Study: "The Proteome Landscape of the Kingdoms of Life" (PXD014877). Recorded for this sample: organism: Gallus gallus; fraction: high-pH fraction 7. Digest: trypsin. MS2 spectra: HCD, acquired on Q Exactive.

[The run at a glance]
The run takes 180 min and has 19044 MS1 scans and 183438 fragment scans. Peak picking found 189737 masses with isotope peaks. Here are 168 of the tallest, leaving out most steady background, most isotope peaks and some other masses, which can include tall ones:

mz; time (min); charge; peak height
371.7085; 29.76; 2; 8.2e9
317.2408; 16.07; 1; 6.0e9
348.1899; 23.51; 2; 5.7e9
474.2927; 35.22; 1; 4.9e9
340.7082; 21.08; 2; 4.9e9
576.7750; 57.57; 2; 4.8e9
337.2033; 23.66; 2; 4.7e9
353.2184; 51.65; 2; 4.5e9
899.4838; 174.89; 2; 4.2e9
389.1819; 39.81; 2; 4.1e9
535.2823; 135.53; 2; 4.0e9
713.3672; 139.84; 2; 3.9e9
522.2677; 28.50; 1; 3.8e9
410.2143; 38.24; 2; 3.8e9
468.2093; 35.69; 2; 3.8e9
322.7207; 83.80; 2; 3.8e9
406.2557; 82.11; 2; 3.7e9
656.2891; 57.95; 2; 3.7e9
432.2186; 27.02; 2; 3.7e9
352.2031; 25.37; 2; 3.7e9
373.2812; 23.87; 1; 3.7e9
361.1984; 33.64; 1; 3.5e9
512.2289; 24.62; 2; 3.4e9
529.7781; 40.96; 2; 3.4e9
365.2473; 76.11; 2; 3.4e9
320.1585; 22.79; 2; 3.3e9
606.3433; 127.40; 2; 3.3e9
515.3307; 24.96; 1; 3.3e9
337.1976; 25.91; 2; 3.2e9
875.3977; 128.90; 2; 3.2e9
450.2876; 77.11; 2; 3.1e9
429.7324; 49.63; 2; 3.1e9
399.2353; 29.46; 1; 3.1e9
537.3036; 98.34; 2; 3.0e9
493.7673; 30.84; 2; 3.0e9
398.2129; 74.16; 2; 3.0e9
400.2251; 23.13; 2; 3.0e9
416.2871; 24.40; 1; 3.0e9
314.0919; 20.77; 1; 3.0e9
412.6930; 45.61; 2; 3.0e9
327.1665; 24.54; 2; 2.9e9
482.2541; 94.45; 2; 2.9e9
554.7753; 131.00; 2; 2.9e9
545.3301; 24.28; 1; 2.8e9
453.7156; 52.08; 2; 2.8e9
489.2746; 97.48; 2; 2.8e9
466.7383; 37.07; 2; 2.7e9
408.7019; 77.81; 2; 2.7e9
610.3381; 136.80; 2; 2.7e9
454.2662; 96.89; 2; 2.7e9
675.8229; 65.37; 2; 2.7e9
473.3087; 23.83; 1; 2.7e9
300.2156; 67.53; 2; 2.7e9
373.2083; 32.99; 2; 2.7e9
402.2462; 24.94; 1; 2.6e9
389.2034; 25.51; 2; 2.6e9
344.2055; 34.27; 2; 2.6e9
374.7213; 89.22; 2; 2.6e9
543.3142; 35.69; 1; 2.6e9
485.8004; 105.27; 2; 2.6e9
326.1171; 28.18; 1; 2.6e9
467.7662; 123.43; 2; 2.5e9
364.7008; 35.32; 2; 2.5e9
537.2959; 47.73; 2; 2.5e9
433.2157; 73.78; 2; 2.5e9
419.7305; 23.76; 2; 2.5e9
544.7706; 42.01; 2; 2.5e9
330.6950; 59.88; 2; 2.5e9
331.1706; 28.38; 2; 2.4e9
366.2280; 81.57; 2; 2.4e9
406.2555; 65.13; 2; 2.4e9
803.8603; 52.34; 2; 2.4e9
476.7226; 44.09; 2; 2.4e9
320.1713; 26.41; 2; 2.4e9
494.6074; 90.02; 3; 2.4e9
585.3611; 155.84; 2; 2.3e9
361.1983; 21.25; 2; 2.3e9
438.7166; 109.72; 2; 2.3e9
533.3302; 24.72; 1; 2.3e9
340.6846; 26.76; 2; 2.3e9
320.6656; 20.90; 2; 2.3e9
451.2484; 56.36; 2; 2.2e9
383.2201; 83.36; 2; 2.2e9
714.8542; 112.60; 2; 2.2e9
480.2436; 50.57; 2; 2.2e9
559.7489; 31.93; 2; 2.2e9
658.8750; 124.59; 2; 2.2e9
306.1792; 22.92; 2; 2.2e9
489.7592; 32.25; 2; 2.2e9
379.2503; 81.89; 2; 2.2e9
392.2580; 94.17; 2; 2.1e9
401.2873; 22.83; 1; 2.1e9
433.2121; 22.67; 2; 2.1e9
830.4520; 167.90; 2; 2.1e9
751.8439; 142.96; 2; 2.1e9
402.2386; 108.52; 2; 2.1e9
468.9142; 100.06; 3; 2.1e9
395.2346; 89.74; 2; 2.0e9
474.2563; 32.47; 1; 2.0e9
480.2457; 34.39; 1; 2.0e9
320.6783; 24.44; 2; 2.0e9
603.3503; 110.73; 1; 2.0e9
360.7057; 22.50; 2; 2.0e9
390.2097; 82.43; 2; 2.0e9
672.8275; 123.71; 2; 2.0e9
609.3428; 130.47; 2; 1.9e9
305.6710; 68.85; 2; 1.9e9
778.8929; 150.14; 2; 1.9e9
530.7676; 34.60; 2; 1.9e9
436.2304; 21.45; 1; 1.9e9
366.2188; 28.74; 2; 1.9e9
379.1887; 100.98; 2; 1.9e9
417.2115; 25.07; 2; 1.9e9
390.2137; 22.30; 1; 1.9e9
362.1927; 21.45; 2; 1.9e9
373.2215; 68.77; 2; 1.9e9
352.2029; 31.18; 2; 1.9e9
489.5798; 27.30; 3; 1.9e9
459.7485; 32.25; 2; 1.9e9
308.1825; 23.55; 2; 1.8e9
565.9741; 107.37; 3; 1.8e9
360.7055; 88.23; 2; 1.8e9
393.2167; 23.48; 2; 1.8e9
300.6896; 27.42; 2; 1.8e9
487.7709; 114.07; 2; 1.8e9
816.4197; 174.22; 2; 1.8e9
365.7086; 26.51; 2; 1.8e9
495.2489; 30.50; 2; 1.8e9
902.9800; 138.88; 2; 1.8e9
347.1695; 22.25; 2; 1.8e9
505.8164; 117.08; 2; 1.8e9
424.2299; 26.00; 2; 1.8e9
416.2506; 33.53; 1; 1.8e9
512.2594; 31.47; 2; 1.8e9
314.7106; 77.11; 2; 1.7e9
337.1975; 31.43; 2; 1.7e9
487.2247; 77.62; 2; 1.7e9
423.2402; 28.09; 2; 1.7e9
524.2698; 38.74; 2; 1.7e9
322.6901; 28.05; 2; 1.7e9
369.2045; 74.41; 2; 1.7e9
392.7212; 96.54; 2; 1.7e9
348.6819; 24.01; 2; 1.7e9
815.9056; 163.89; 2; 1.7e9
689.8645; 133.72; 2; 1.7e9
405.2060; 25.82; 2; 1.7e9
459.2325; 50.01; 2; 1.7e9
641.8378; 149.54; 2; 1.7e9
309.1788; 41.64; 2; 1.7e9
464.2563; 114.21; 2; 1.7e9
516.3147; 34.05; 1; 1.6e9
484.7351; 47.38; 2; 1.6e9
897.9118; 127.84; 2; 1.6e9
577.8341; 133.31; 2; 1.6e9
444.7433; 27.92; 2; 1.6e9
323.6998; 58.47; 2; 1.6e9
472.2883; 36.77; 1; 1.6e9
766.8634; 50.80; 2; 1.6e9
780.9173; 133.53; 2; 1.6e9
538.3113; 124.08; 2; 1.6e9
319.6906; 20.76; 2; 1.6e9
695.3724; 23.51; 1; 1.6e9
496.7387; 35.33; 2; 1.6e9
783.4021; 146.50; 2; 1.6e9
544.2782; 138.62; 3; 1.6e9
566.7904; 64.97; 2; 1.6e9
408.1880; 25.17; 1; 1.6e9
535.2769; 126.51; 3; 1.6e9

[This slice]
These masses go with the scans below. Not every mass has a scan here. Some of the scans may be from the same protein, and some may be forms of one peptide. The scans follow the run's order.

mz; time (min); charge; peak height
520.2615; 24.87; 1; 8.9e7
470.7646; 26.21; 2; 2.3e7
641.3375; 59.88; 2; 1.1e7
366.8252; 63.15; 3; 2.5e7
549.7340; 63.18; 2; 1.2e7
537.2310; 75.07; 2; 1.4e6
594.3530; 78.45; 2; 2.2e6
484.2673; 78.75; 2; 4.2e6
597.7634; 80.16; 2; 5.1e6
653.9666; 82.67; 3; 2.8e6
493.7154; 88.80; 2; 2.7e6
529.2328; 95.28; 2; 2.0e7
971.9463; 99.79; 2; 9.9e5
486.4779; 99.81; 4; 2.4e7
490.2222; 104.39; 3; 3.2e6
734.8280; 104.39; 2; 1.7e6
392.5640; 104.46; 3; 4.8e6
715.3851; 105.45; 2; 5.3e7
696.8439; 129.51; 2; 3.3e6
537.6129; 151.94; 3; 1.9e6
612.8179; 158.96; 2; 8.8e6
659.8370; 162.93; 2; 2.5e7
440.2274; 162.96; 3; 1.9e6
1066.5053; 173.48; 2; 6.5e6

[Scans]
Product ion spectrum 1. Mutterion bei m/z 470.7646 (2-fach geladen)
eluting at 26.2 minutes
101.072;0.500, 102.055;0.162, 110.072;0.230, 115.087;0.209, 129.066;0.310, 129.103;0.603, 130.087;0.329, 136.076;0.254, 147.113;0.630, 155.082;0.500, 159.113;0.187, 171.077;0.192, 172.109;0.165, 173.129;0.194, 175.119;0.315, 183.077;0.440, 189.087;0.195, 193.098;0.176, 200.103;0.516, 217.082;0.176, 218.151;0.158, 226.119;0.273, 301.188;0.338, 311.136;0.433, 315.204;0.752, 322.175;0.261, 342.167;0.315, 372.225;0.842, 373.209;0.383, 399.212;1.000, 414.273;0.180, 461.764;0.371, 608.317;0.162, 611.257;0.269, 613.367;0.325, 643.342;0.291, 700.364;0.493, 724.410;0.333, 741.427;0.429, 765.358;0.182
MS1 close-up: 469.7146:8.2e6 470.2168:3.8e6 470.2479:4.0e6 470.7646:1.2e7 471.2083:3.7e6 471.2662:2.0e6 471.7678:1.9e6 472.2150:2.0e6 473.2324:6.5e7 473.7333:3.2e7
Likeliest peptide: QAQAQVPAK - confident
Annotation:
101.07 a1
129.10 y1-H2O
130.09 y1-NH3
147.11 y1
172.11 a2
183.08 b2-NH3
200.10 b2
218.15 y2
311.14 b3-NH3
315.20 y3
414.27 y4
461.76 parent-H2O 2+
608.32 b6-H2O
613.37 y6
741.43 y7

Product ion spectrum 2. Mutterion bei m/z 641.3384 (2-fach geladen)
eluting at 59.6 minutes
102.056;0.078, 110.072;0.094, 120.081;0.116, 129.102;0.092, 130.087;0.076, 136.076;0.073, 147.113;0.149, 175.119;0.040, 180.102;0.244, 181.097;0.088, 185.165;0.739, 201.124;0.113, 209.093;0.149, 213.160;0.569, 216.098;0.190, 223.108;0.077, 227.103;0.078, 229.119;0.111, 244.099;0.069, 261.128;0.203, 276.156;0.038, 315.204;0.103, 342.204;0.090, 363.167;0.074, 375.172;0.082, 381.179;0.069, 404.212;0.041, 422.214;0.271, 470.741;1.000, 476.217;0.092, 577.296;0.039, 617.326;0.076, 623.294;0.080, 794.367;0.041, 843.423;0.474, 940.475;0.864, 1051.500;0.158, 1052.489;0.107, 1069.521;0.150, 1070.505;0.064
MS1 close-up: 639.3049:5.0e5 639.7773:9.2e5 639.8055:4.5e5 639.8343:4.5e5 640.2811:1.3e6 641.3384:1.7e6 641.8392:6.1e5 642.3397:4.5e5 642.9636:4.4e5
Likeliest peptide: IVEPPENVQEK - confident
Annotation:
102.06 imm(E)
129.10 y1-H2O
130.09 y1-NH3
147.11 y1
185.17 a2
201.12 int(VE-CO)
209.09 int(EP-H2O)
213.16 b2
227.10 int(EP)
229.12 int(VE)
276.16 y2
342.20 b3
404.21 y3
422.21 y7 2+
470.74 y8 2+
617.33 y5
843.42 y7
940.48 y8
1051.50 y9-H2O
1052.49 y9-NH3
1069.52 y9

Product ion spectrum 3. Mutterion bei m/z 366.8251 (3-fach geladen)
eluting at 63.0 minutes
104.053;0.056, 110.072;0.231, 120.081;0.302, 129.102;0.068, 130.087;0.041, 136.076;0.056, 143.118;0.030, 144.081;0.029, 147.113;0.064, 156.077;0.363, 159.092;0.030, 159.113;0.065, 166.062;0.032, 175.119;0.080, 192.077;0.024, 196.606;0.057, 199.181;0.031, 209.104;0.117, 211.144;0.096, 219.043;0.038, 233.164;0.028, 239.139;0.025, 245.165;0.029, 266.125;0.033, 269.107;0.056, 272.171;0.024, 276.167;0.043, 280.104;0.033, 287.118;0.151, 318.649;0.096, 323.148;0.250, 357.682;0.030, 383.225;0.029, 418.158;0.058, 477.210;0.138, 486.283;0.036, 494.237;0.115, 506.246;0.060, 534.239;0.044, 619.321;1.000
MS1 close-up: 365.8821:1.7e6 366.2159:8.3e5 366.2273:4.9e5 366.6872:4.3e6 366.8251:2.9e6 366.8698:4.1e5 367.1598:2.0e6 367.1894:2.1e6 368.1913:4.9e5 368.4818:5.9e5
Likeliest peptide: AHGGPNFMMH - confident
Annotation:
104.05 imm(M)
110.07 imm(H)
120.08 imm(F)
156.08 y1
209.10 b2
266.13 b3
269.11 y2-H2O
287.12 y2
323.15 b4
418.16 y3
506.25 a6
534.24 b6

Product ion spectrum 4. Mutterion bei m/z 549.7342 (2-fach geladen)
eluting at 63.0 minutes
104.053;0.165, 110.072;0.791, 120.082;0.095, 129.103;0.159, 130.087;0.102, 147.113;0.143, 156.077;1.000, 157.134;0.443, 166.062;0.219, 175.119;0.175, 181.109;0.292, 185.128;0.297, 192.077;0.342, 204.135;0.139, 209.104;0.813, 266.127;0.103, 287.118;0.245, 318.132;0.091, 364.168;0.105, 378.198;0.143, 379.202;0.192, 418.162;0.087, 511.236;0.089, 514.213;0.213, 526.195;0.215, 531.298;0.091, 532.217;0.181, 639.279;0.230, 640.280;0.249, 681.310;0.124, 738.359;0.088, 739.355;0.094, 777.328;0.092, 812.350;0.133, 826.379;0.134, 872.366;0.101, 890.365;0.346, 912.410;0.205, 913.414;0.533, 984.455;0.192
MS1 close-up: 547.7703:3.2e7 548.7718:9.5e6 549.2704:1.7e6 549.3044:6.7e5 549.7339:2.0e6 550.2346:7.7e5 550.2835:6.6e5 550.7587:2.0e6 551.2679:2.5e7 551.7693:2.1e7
Same neutral mass as scan 3, at another charge and at about the same time. Shared peaks include scan 3's b2, b3, y1, y2 and y3.
Likeliest peptide: AHGGPNFMMH - confident
Annotation:
104.05 imm(M)
110.07 imm(H)
120.08 imm(F)
156.08 y1
181.11 a2
209.10 b2
266.13 b3
287.12 y2
418.16 y3
514.21 y9 2+
681.31 b7
812.35 b8
890.37 y8

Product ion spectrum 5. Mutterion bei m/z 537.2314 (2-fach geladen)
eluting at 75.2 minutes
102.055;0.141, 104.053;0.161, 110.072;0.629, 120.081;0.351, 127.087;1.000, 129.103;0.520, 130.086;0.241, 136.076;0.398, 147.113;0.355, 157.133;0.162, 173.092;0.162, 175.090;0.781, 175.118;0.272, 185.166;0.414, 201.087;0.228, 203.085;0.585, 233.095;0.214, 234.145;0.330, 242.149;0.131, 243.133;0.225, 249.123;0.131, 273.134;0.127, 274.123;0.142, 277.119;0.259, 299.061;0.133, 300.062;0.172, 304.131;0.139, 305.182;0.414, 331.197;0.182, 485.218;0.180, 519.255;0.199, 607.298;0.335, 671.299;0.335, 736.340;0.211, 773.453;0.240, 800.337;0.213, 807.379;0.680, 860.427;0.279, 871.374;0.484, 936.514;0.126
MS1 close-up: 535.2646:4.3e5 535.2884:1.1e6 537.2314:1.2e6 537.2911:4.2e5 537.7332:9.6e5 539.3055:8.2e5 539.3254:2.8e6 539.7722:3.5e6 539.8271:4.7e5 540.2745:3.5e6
Likeliest peptide: AMAEWYM(ox)R - confident
Annotation:
102.06 imm(E)
104.05 imm(M)
136.08 imm(Y)
175.09 a2
175.12 y1
203.09 b2
274.12 b3
485.22 y3
607.30 y4-CH4SO
671.30 y4
736.34 y5-CH4SO
800.34 y5
807.38 y6-CH4SO
871.37 y6

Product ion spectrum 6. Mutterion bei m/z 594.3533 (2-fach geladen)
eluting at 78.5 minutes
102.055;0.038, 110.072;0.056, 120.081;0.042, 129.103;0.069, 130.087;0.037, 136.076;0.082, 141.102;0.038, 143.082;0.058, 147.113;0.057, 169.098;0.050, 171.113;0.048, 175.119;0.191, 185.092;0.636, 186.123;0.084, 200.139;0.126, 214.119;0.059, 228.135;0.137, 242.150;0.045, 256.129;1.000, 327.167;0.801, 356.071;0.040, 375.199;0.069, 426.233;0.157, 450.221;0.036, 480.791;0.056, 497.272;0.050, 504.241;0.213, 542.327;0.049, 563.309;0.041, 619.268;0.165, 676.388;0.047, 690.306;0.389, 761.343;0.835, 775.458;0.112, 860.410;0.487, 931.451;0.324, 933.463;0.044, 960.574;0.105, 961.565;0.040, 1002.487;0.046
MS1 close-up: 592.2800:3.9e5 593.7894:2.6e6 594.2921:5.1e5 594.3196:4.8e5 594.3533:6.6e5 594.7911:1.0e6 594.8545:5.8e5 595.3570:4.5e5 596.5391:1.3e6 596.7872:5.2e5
Likeliest peptide: NIK(cam)VLLTSDK - tentative
Annotation:
129.10 y1-H2O
130.09 y1-NH3
147.11 y1
200.14 a2
228.14 b2
450.22 y4
480.79 y8 2+
563.31 y5
676.39 y6
775.46 y7
960.57 y8

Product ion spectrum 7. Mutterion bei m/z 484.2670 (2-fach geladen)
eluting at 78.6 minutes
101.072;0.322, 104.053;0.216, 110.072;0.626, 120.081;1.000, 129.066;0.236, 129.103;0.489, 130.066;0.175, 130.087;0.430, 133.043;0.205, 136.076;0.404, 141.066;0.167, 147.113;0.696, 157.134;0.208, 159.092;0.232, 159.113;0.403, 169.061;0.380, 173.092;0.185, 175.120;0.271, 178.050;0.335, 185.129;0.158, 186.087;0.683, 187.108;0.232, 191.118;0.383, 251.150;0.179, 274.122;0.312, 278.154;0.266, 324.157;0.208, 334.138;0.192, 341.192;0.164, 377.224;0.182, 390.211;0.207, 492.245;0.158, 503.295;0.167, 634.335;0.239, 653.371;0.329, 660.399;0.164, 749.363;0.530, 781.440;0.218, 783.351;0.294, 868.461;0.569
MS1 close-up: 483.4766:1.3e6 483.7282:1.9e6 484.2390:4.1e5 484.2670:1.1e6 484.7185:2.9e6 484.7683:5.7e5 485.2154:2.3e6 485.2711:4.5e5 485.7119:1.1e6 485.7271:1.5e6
Likeliest peptide: VSQYLVMK - confident
Annotation:
101.07 imm(Q)
104.05 imm(M)
129.10 y1-H2O
130.09 y1-NH3
136.08 imm(Y)
147.11 y1
159.11 a2
187.11 b2
278.15 y2
377.22 y3
492.25 int(SQYL)
653.37 y5
868.46 y7

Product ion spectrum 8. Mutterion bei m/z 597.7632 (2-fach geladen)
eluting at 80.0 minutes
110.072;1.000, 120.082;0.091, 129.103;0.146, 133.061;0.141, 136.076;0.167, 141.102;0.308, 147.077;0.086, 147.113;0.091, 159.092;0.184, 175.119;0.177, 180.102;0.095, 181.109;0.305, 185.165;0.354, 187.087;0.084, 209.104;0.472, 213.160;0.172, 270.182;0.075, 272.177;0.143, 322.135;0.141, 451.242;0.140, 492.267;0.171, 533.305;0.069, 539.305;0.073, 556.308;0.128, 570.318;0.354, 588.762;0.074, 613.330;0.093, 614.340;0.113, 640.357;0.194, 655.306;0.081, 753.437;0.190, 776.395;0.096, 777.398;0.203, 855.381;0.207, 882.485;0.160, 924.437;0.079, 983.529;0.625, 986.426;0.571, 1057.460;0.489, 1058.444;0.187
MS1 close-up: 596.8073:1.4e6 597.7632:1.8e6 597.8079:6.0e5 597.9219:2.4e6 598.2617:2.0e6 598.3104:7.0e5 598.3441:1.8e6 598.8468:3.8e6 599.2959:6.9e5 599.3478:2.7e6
Likeliest peptide: HAMAEWYMR - confident
Annotation:
110.07 imm(H)
136.08 imm(Y)
159.09 imm(W)
175.12 y1
181.11 a2
209.10 b2
322.14 b3-H2O
588.76 parent-H2O 2+
655.31 y4
855.38 y6
986.43 y7
1057.46 y8

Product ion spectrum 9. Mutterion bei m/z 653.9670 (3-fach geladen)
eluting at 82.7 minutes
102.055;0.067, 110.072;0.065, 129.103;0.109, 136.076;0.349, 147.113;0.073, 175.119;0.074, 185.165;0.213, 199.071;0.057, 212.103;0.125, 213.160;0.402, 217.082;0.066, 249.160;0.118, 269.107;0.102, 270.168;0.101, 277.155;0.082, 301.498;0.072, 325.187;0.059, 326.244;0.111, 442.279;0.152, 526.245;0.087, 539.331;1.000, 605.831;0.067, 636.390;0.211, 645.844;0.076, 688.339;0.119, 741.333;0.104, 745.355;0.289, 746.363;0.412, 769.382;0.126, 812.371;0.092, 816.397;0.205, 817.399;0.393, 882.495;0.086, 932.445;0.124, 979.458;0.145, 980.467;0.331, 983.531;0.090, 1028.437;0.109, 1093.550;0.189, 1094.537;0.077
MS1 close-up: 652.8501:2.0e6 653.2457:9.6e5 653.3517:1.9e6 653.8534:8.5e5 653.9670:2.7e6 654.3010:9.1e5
Likeliest peptide: MHSGISQASEYDDPPGLR - confident
Annotation:
102.06 imm(E)
110.07 imm(H)
136.08 imm(Y)
175.12 y1
269.11 b2
270.17 y5 2+
442.28 y4
526.25 b5
539.33 y5
741.33 b7
769.38 y7
812.37 b8
932.45 y8
1028.44 b10

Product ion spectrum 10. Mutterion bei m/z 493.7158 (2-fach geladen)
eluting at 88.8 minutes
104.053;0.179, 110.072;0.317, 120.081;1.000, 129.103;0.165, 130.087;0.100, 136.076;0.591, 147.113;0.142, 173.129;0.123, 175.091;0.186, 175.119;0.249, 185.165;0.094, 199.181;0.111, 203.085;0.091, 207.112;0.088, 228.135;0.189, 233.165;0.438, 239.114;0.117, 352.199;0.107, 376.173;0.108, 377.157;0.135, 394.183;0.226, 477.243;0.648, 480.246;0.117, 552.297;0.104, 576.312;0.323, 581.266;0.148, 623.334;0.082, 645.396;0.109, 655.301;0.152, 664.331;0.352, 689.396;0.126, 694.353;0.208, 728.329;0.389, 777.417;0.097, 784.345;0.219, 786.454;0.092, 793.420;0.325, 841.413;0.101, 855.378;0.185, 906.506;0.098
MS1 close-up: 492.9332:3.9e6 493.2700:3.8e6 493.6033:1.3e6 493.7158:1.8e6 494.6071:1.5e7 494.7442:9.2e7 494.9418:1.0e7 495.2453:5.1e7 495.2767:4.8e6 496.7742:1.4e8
Against scan 8, this peptide measures about 208.09 Da lighter. Recurring here: that scan's y1, y4 and y6.
Likeliest peptide: MAEWYMR - leaning
Annotation:
104.05 imm(M)
136.08 imm(Y)
175.09 a2
175.12 y1
203.09 b2
655.30 y4
784.35 y5
855.38 y6

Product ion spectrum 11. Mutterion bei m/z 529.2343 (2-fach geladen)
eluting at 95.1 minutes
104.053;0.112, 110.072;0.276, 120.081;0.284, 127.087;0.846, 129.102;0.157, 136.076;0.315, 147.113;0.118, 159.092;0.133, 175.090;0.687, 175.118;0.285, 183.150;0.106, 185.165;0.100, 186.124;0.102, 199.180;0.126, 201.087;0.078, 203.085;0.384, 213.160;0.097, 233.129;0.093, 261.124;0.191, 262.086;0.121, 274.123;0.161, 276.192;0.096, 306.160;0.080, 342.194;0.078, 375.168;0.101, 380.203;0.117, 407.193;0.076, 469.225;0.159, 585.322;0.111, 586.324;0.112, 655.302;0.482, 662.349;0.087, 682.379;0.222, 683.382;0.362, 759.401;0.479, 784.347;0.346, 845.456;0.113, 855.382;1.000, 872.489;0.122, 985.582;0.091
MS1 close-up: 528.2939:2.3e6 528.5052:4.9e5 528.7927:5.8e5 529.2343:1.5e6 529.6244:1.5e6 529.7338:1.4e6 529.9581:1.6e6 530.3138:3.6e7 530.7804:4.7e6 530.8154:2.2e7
Compared with scan 5, the neutral mass is about 15.99 Da lighter. Recurring here: that scan's b2, b3 and y1. Moved by the same mass: scan 5's y3 to 469.23, y4 to 655.30, y5 to 784.35, y6 to 855.38.
Likeliest peptide: AMAEWYMR - confident
Annotation:
104.05 imm(M)
136.08 imm(Y)
159.09 imm(W)
175.09 a2
175.12 y1
201.09 int(AE)
203.09 b2
274.12 b3
306.16 y2
469.23 y3
655.30 y4
784.35 y5
855.38 y6

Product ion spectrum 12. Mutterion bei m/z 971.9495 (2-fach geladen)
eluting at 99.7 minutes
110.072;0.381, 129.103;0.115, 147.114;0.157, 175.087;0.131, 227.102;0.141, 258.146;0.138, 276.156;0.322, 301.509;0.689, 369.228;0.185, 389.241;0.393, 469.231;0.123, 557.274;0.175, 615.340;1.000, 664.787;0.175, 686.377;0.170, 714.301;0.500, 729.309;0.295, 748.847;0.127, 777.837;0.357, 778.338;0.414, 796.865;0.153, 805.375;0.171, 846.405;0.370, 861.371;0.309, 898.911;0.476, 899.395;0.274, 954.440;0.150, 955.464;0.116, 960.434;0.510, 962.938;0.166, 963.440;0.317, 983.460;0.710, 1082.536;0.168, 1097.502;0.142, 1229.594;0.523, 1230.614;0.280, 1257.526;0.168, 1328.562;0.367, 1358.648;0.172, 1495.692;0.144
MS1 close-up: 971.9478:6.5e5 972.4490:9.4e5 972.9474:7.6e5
Likeliest peptide: FWNHEFVHC(cam)APEIEK - confident
Annotation:
110.07 imm(H)
129.10 y1-H2O
147.11 y1
227.10 int(PE)
258.15 y2-H2O
276.16 y2
389.24 y3
469.23 int(PEIE)
615.34 y5
664.79 b10 2+
686.38 y6
714.30 b5
777.84 b12 2+
778.34 b12 2+ 13C
796.87 y13-NH3 2+
805.38 y13 2+
846.41 y7
861.37 b6
898.91 b14 2+
960.43 b7
962.94 parent-H2O 2+
963.44 parent-NH3 2+
983.46 y8
1082.54 y9
1097.50 b8
1229.59 y10
1257.53 b9
1328.56 b10
1358.65 y11
1495.69 y12

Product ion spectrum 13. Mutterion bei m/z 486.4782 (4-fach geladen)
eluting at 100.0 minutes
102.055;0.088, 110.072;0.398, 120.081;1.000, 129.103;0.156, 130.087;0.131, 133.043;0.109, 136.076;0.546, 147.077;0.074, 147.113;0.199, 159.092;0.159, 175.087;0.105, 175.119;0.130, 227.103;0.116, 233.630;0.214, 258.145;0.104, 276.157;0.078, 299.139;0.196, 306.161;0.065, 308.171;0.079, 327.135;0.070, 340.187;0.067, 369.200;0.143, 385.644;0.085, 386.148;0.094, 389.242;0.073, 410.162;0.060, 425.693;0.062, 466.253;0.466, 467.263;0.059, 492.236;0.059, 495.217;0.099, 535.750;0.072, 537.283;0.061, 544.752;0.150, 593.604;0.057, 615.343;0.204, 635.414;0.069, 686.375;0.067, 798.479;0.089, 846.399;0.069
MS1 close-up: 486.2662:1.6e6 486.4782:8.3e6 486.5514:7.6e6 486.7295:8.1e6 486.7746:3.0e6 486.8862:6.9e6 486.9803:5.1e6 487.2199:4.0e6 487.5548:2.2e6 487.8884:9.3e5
The same neutral mass as scan 12, at another charge and at about the same time. The peaks in common include that scan's y1, y2, y3, y5, y6 and y7.
Likeliest peptide: FWNHEFVHC(cam)APEIEK - confident
Annotation:
102.06 imm(E)
110.07 imm(H)
120.08 imm(F)
129.10 y1-H2O
130.09 y1-NH3
133.04 imm(C(cam))
147.11 y1
159.09 imm(W)
227.10 int(PE)
258.15 y2-H2O
276.16 y2
306.16 a2
308.17 y5 2+
340.19 int(PEI)
389.24 y3
492.24 y8 2+
615.34 y5
686.38 y6
846.40 y7

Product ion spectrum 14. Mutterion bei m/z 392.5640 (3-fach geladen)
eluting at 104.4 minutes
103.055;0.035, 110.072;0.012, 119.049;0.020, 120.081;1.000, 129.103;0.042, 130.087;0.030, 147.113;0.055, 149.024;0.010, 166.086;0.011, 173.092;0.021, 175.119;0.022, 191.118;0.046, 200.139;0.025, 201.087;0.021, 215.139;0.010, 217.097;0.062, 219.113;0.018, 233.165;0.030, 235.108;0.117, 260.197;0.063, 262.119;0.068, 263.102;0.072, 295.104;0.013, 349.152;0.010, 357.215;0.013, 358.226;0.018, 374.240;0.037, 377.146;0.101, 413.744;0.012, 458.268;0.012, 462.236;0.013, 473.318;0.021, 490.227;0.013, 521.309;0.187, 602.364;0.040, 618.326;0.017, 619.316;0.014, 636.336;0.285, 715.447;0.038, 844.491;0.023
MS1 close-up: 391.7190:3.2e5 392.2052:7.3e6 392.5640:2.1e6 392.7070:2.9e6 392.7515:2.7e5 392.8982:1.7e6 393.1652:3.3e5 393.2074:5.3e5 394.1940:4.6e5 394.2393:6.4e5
Likeliest peptide: IFAEIEGLKR - fairly confident
Annotation:
120.08 imm(F)
173.09 int(AE-CO)
175.12 y1
191.12 int(FA-CO)
200.14 y3-NH3 2+
201.09 int(AE)
219.11 int(FA)
233.17 a2
358.23 y6 2+
413.74 y7-H2O 2+
458.27 y8 2+
473.32 y4
602.36 y5
715.45 y6
844.49 y7

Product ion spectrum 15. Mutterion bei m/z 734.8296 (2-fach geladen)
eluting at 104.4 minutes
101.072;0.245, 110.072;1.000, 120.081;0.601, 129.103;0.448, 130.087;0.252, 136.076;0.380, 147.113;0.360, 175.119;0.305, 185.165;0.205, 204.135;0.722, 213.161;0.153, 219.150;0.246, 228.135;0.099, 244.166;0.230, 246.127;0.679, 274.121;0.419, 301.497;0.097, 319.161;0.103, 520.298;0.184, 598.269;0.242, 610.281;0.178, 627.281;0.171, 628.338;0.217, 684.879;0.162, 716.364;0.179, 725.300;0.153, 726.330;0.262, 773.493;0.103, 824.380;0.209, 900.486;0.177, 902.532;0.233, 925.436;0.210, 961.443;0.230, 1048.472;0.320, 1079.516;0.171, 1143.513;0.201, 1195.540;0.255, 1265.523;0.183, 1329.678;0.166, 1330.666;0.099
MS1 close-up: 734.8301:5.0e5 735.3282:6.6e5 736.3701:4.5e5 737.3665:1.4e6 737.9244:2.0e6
Likeliest peptide: C(cam)LFSHVDFSGDGK - confident
Annotation:
110.07 imm(H)
120.08 imm(F)
129.10 y1-H2O
130.09 y1-NH3
147.11 y1
204.14 y2
246.13 a2
274.12 b2
319.16 y3
598.27 y11 2+
610.28 y6
725.30 y7
824.38 y8
961.44 y9
1048.47 y10
1195.54 y11
1265.52 b11

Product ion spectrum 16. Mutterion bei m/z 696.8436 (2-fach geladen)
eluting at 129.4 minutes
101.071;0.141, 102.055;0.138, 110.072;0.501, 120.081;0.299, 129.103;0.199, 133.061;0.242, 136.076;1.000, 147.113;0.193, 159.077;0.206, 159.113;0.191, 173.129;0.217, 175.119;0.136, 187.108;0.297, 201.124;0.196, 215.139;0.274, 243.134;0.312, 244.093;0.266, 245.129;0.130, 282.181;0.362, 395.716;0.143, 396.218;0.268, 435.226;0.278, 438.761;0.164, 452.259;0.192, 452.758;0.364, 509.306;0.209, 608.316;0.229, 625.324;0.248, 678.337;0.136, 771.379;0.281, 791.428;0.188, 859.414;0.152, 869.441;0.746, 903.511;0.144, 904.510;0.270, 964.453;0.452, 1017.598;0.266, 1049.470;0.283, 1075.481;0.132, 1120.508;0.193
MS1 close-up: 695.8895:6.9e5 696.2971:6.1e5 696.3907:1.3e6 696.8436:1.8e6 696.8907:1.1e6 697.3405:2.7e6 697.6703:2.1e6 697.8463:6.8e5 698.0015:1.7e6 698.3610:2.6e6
Likeliest peptide: VSIEPNFHSLYS - tentative
Annotation:
102.06 imm(E)
110.07 imm(H)
120.08 imm(F)
136.08 imm(Y)
159.11 a2
187.11 b2
282.18 b3-H2O
964.45 y8
1075.48 y9-H2O

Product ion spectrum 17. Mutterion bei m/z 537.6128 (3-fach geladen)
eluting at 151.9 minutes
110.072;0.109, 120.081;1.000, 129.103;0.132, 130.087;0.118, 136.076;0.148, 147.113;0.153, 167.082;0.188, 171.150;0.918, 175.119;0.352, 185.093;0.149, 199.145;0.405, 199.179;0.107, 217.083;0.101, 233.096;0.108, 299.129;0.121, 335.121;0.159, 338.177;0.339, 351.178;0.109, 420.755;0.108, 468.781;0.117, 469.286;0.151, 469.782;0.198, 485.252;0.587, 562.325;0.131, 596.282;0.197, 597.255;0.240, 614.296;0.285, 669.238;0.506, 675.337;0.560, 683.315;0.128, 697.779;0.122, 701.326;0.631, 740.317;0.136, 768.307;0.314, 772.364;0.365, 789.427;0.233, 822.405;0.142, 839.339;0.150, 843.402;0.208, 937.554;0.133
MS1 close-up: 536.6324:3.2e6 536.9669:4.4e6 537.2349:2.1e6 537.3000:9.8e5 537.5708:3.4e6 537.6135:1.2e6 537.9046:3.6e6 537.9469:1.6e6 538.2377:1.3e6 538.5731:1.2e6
Likeliest peptide: no reliable match

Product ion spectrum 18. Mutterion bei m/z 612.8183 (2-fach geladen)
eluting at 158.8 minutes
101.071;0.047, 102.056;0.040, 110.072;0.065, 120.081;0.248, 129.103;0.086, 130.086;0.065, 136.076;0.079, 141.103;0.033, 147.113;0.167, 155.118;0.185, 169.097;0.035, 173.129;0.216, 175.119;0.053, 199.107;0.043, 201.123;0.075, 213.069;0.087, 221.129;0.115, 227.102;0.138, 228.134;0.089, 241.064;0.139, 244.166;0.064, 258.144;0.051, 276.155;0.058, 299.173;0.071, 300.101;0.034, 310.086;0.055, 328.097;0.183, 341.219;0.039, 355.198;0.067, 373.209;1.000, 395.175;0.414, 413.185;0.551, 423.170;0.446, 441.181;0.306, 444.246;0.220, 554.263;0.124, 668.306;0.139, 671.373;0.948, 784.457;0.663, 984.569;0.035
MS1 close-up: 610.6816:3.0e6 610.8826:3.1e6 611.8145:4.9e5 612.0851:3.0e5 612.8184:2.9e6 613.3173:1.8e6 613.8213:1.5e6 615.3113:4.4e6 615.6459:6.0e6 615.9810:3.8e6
Likeliest peptide: C(pyrocam)PSILGGLAPEK - leaning
Annotation:
102.06 imm(E)
129.10 y1-H2O
130.09 y1-NH3
141.10 int(AP-CO)
147.11 y1
169.10 int(AP)
173.13 int(SI-CO)
199.11 int(PE-CO)
201.12 int(SI)
213.07 a2
227.10 int(PE)
228.13 int(LGG)
241.06 b2
258.14 y2-H2O
276.16 y2
299.17 int(GGLA)
300.10 a3
310.09 b3-H2O
328.10 b3
341.22 int(ILGG)
355.20 y3-H2O
373.21 y3
413.19 a4
423.17 b4-H2O
441.18 b4
444.25 y4
554.26 b5
668.31 b7
671.37 y7
784.46 y8
984.57 y10

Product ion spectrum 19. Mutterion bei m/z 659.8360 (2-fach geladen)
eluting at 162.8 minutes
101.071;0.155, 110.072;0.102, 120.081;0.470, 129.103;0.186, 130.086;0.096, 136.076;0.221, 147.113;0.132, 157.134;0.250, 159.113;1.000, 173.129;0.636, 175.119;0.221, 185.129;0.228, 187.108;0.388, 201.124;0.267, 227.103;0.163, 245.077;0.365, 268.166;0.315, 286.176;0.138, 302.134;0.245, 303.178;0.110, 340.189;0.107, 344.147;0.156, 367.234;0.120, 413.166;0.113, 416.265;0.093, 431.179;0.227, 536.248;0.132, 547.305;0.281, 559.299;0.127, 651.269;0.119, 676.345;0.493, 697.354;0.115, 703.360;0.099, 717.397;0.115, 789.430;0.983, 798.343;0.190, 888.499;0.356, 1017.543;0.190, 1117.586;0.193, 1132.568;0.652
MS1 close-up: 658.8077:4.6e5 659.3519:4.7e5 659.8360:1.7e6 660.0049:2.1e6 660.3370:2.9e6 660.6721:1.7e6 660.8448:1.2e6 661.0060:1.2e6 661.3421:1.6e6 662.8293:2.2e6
Likeliest peptide: SVDEVLEMLQR - confident
Annotation:
101.07 imm(Q)
159.11 a2
175.12 y1
187.11 b2
245.08 int(DE)
302.13 b3
303.18 y2
344.15 int(VDE)
413.17 b4-H2O
416.27 y3
431.18 b4
547.31 y4
676.35 y5
789.43 y6
888.50 y7
1017.54 y8
1132.57 y9

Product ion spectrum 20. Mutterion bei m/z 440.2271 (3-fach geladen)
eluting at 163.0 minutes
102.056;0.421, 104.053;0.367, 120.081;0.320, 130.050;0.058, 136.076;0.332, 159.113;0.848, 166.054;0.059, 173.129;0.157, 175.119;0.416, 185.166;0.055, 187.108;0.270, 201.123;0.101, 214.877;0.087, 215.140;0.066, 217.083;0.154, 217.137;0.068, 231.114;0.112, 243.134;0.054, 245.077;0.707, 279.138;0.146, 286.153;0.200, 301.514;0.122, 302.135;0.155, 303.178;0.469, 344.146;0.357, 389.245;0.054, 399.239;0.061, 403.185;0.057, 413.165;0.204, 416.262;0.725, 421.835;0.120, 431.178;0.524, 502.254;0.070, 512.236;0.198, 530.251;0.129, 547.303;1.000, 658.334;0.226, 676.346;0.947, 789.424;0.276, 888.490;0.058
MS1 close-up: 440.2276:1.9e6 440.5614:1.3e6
The same neutral mass as scan 19, at another charge and at about the same time. Recurring here: that scan's b3, b4, y1, y2, y3, y4, y5 and y6.
Likeliest peptide: SVDEVLEMLQR - confident
Annotation:
102.06 imm(E)
104.05 imm(M)
159.11 a2
175.12 y1
187.11 b2
215.14 int(LE-CO)
217.08 int(DE-CO)
243.13 int(LE)
245.08 int(DE)
286.15 y2-NH3
302.14 b3
303.18 y2
344.15 int(VDE)
399.24 y3-NH3
403.19 a4
413.17 b4-H2O
416.26 y3
431.18 b4
502.25 a5
512.24 b5-H2O
530.25 b5
547.30 y4
658.33 y5-H2O
676.35 y5
789.42 y6

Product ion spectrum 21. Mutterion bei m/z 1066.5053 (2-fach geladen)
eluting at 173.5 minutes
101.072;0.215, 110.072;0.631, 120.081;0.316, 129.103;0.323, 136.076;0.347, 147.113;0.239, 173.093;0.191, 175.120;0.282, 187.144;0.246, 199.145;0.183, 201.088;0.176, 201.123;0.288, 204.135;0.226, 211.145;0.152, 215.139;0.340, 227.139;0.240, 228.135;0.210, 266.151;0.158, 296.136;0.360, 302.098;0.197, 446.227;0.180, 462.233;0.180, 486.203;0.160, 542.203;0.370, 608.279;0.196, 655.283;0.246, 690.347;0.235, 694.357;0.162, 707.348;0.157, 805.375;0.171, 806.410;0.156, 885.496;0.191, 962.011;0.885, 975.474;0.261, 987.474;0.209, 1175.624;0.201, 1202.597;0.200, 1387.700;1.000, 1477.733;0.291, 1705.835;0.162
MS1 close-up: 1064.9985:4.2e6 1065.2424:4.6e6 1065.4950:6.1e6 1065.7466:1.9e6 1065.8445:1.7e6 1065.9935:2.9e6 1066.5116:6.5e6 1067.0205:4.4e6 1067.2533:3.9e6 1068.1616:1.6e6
Likeliest peptide: SAHMDIFQNLAVDLDTEGR - confident
Annotation:
101.07 imm(Q)
110.07 imm(H)
120.08 imm(F)
175.12 y1
296.14 b3
462.23 y4
542.20 b5
655.28 b6
690.35 y6
805.38 y7
975.47 y9
987.47 y17 2+
1202.60 y11
1477.73 y13
1705.84 y15

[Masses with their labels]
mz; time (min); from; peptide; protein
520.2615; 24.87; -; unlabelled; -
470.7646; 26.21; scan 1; QAQAQVPAK; CNOT1
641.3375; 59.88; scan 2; IVEPPENVQEK; CNOT1
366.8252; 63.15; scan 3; AHGGPNFMMH; CNOT1
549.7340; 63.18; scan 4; AHGGPNFMMH; CNOT1
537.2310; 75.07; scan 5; AMAEWYM(ox)R; CNOT1
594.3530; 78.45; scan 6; NIK(cam)VLLTSDK (only a guess); CNOT1, if the peptide is right
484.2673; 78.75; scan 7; VSQYLVMK; CNOT1
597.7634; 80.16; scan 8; HAMAEWYMR; CNOT1
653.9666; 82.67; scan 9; MHSGISQASEYDDPPGLR; CNOT1
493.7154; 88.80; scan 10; MAEWYMR (uncertain); CNOT1, if the peptide is right
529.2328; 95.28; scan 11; AMAEWYMR; CNOT1
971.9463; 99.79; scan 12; FWNHEFVHC(cam)APEIEK; CNOT1
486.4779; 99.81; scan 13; FWNHEFVHC(cam)APEIEK; CNOT1
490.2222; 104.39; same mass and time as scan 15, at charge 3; C(cam)LFSHVDFSGDGK; CNOT1
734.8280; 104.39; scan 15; C(cam)LFSHVDFSGDGK; CNOT1
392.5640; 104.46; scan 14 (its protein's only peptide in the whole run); IFAEIEGLKR; Pre-mRNA cleavage factor Im 25 kDa subunit (A5BP00) (rests on one peptide)
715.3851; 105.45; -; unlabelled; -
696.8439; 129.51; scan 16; VSIEPNFHSLYS (uncertain); CNOT1, if the peptide is right
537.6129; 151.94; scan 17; unlabelled; -
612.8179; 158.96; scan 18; C(pyrocam)PSILGGLAPEK (uncertain); CNOT1, if the peptide is right
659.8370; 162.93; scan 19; SVDEVLEMLQR; CNOT1
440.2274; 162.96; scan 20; SVDEVLEMLQR; CNOT1
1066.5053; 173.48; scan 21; SAHMDIFQNLAVDLDTEGR; CNOT1

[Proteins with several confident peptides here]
- Scans 1, 2, 3, 4, 5, 7, 8, 9, 11, 12, 13, 15, 19, 20 and 21: 11 peptides of CCR4-NOT transcription complex subunit 1 (CNOT1, A0A8V0ZE30). These scans cover residues 50-62, 540-548, 865-875, 1021-1029, 1088-1098, 1130-1137, 1825-1850, 2246-2264 and 2338-2352 of its 2377 residues. Scans 6, 10, 16 and 18 may belong here too.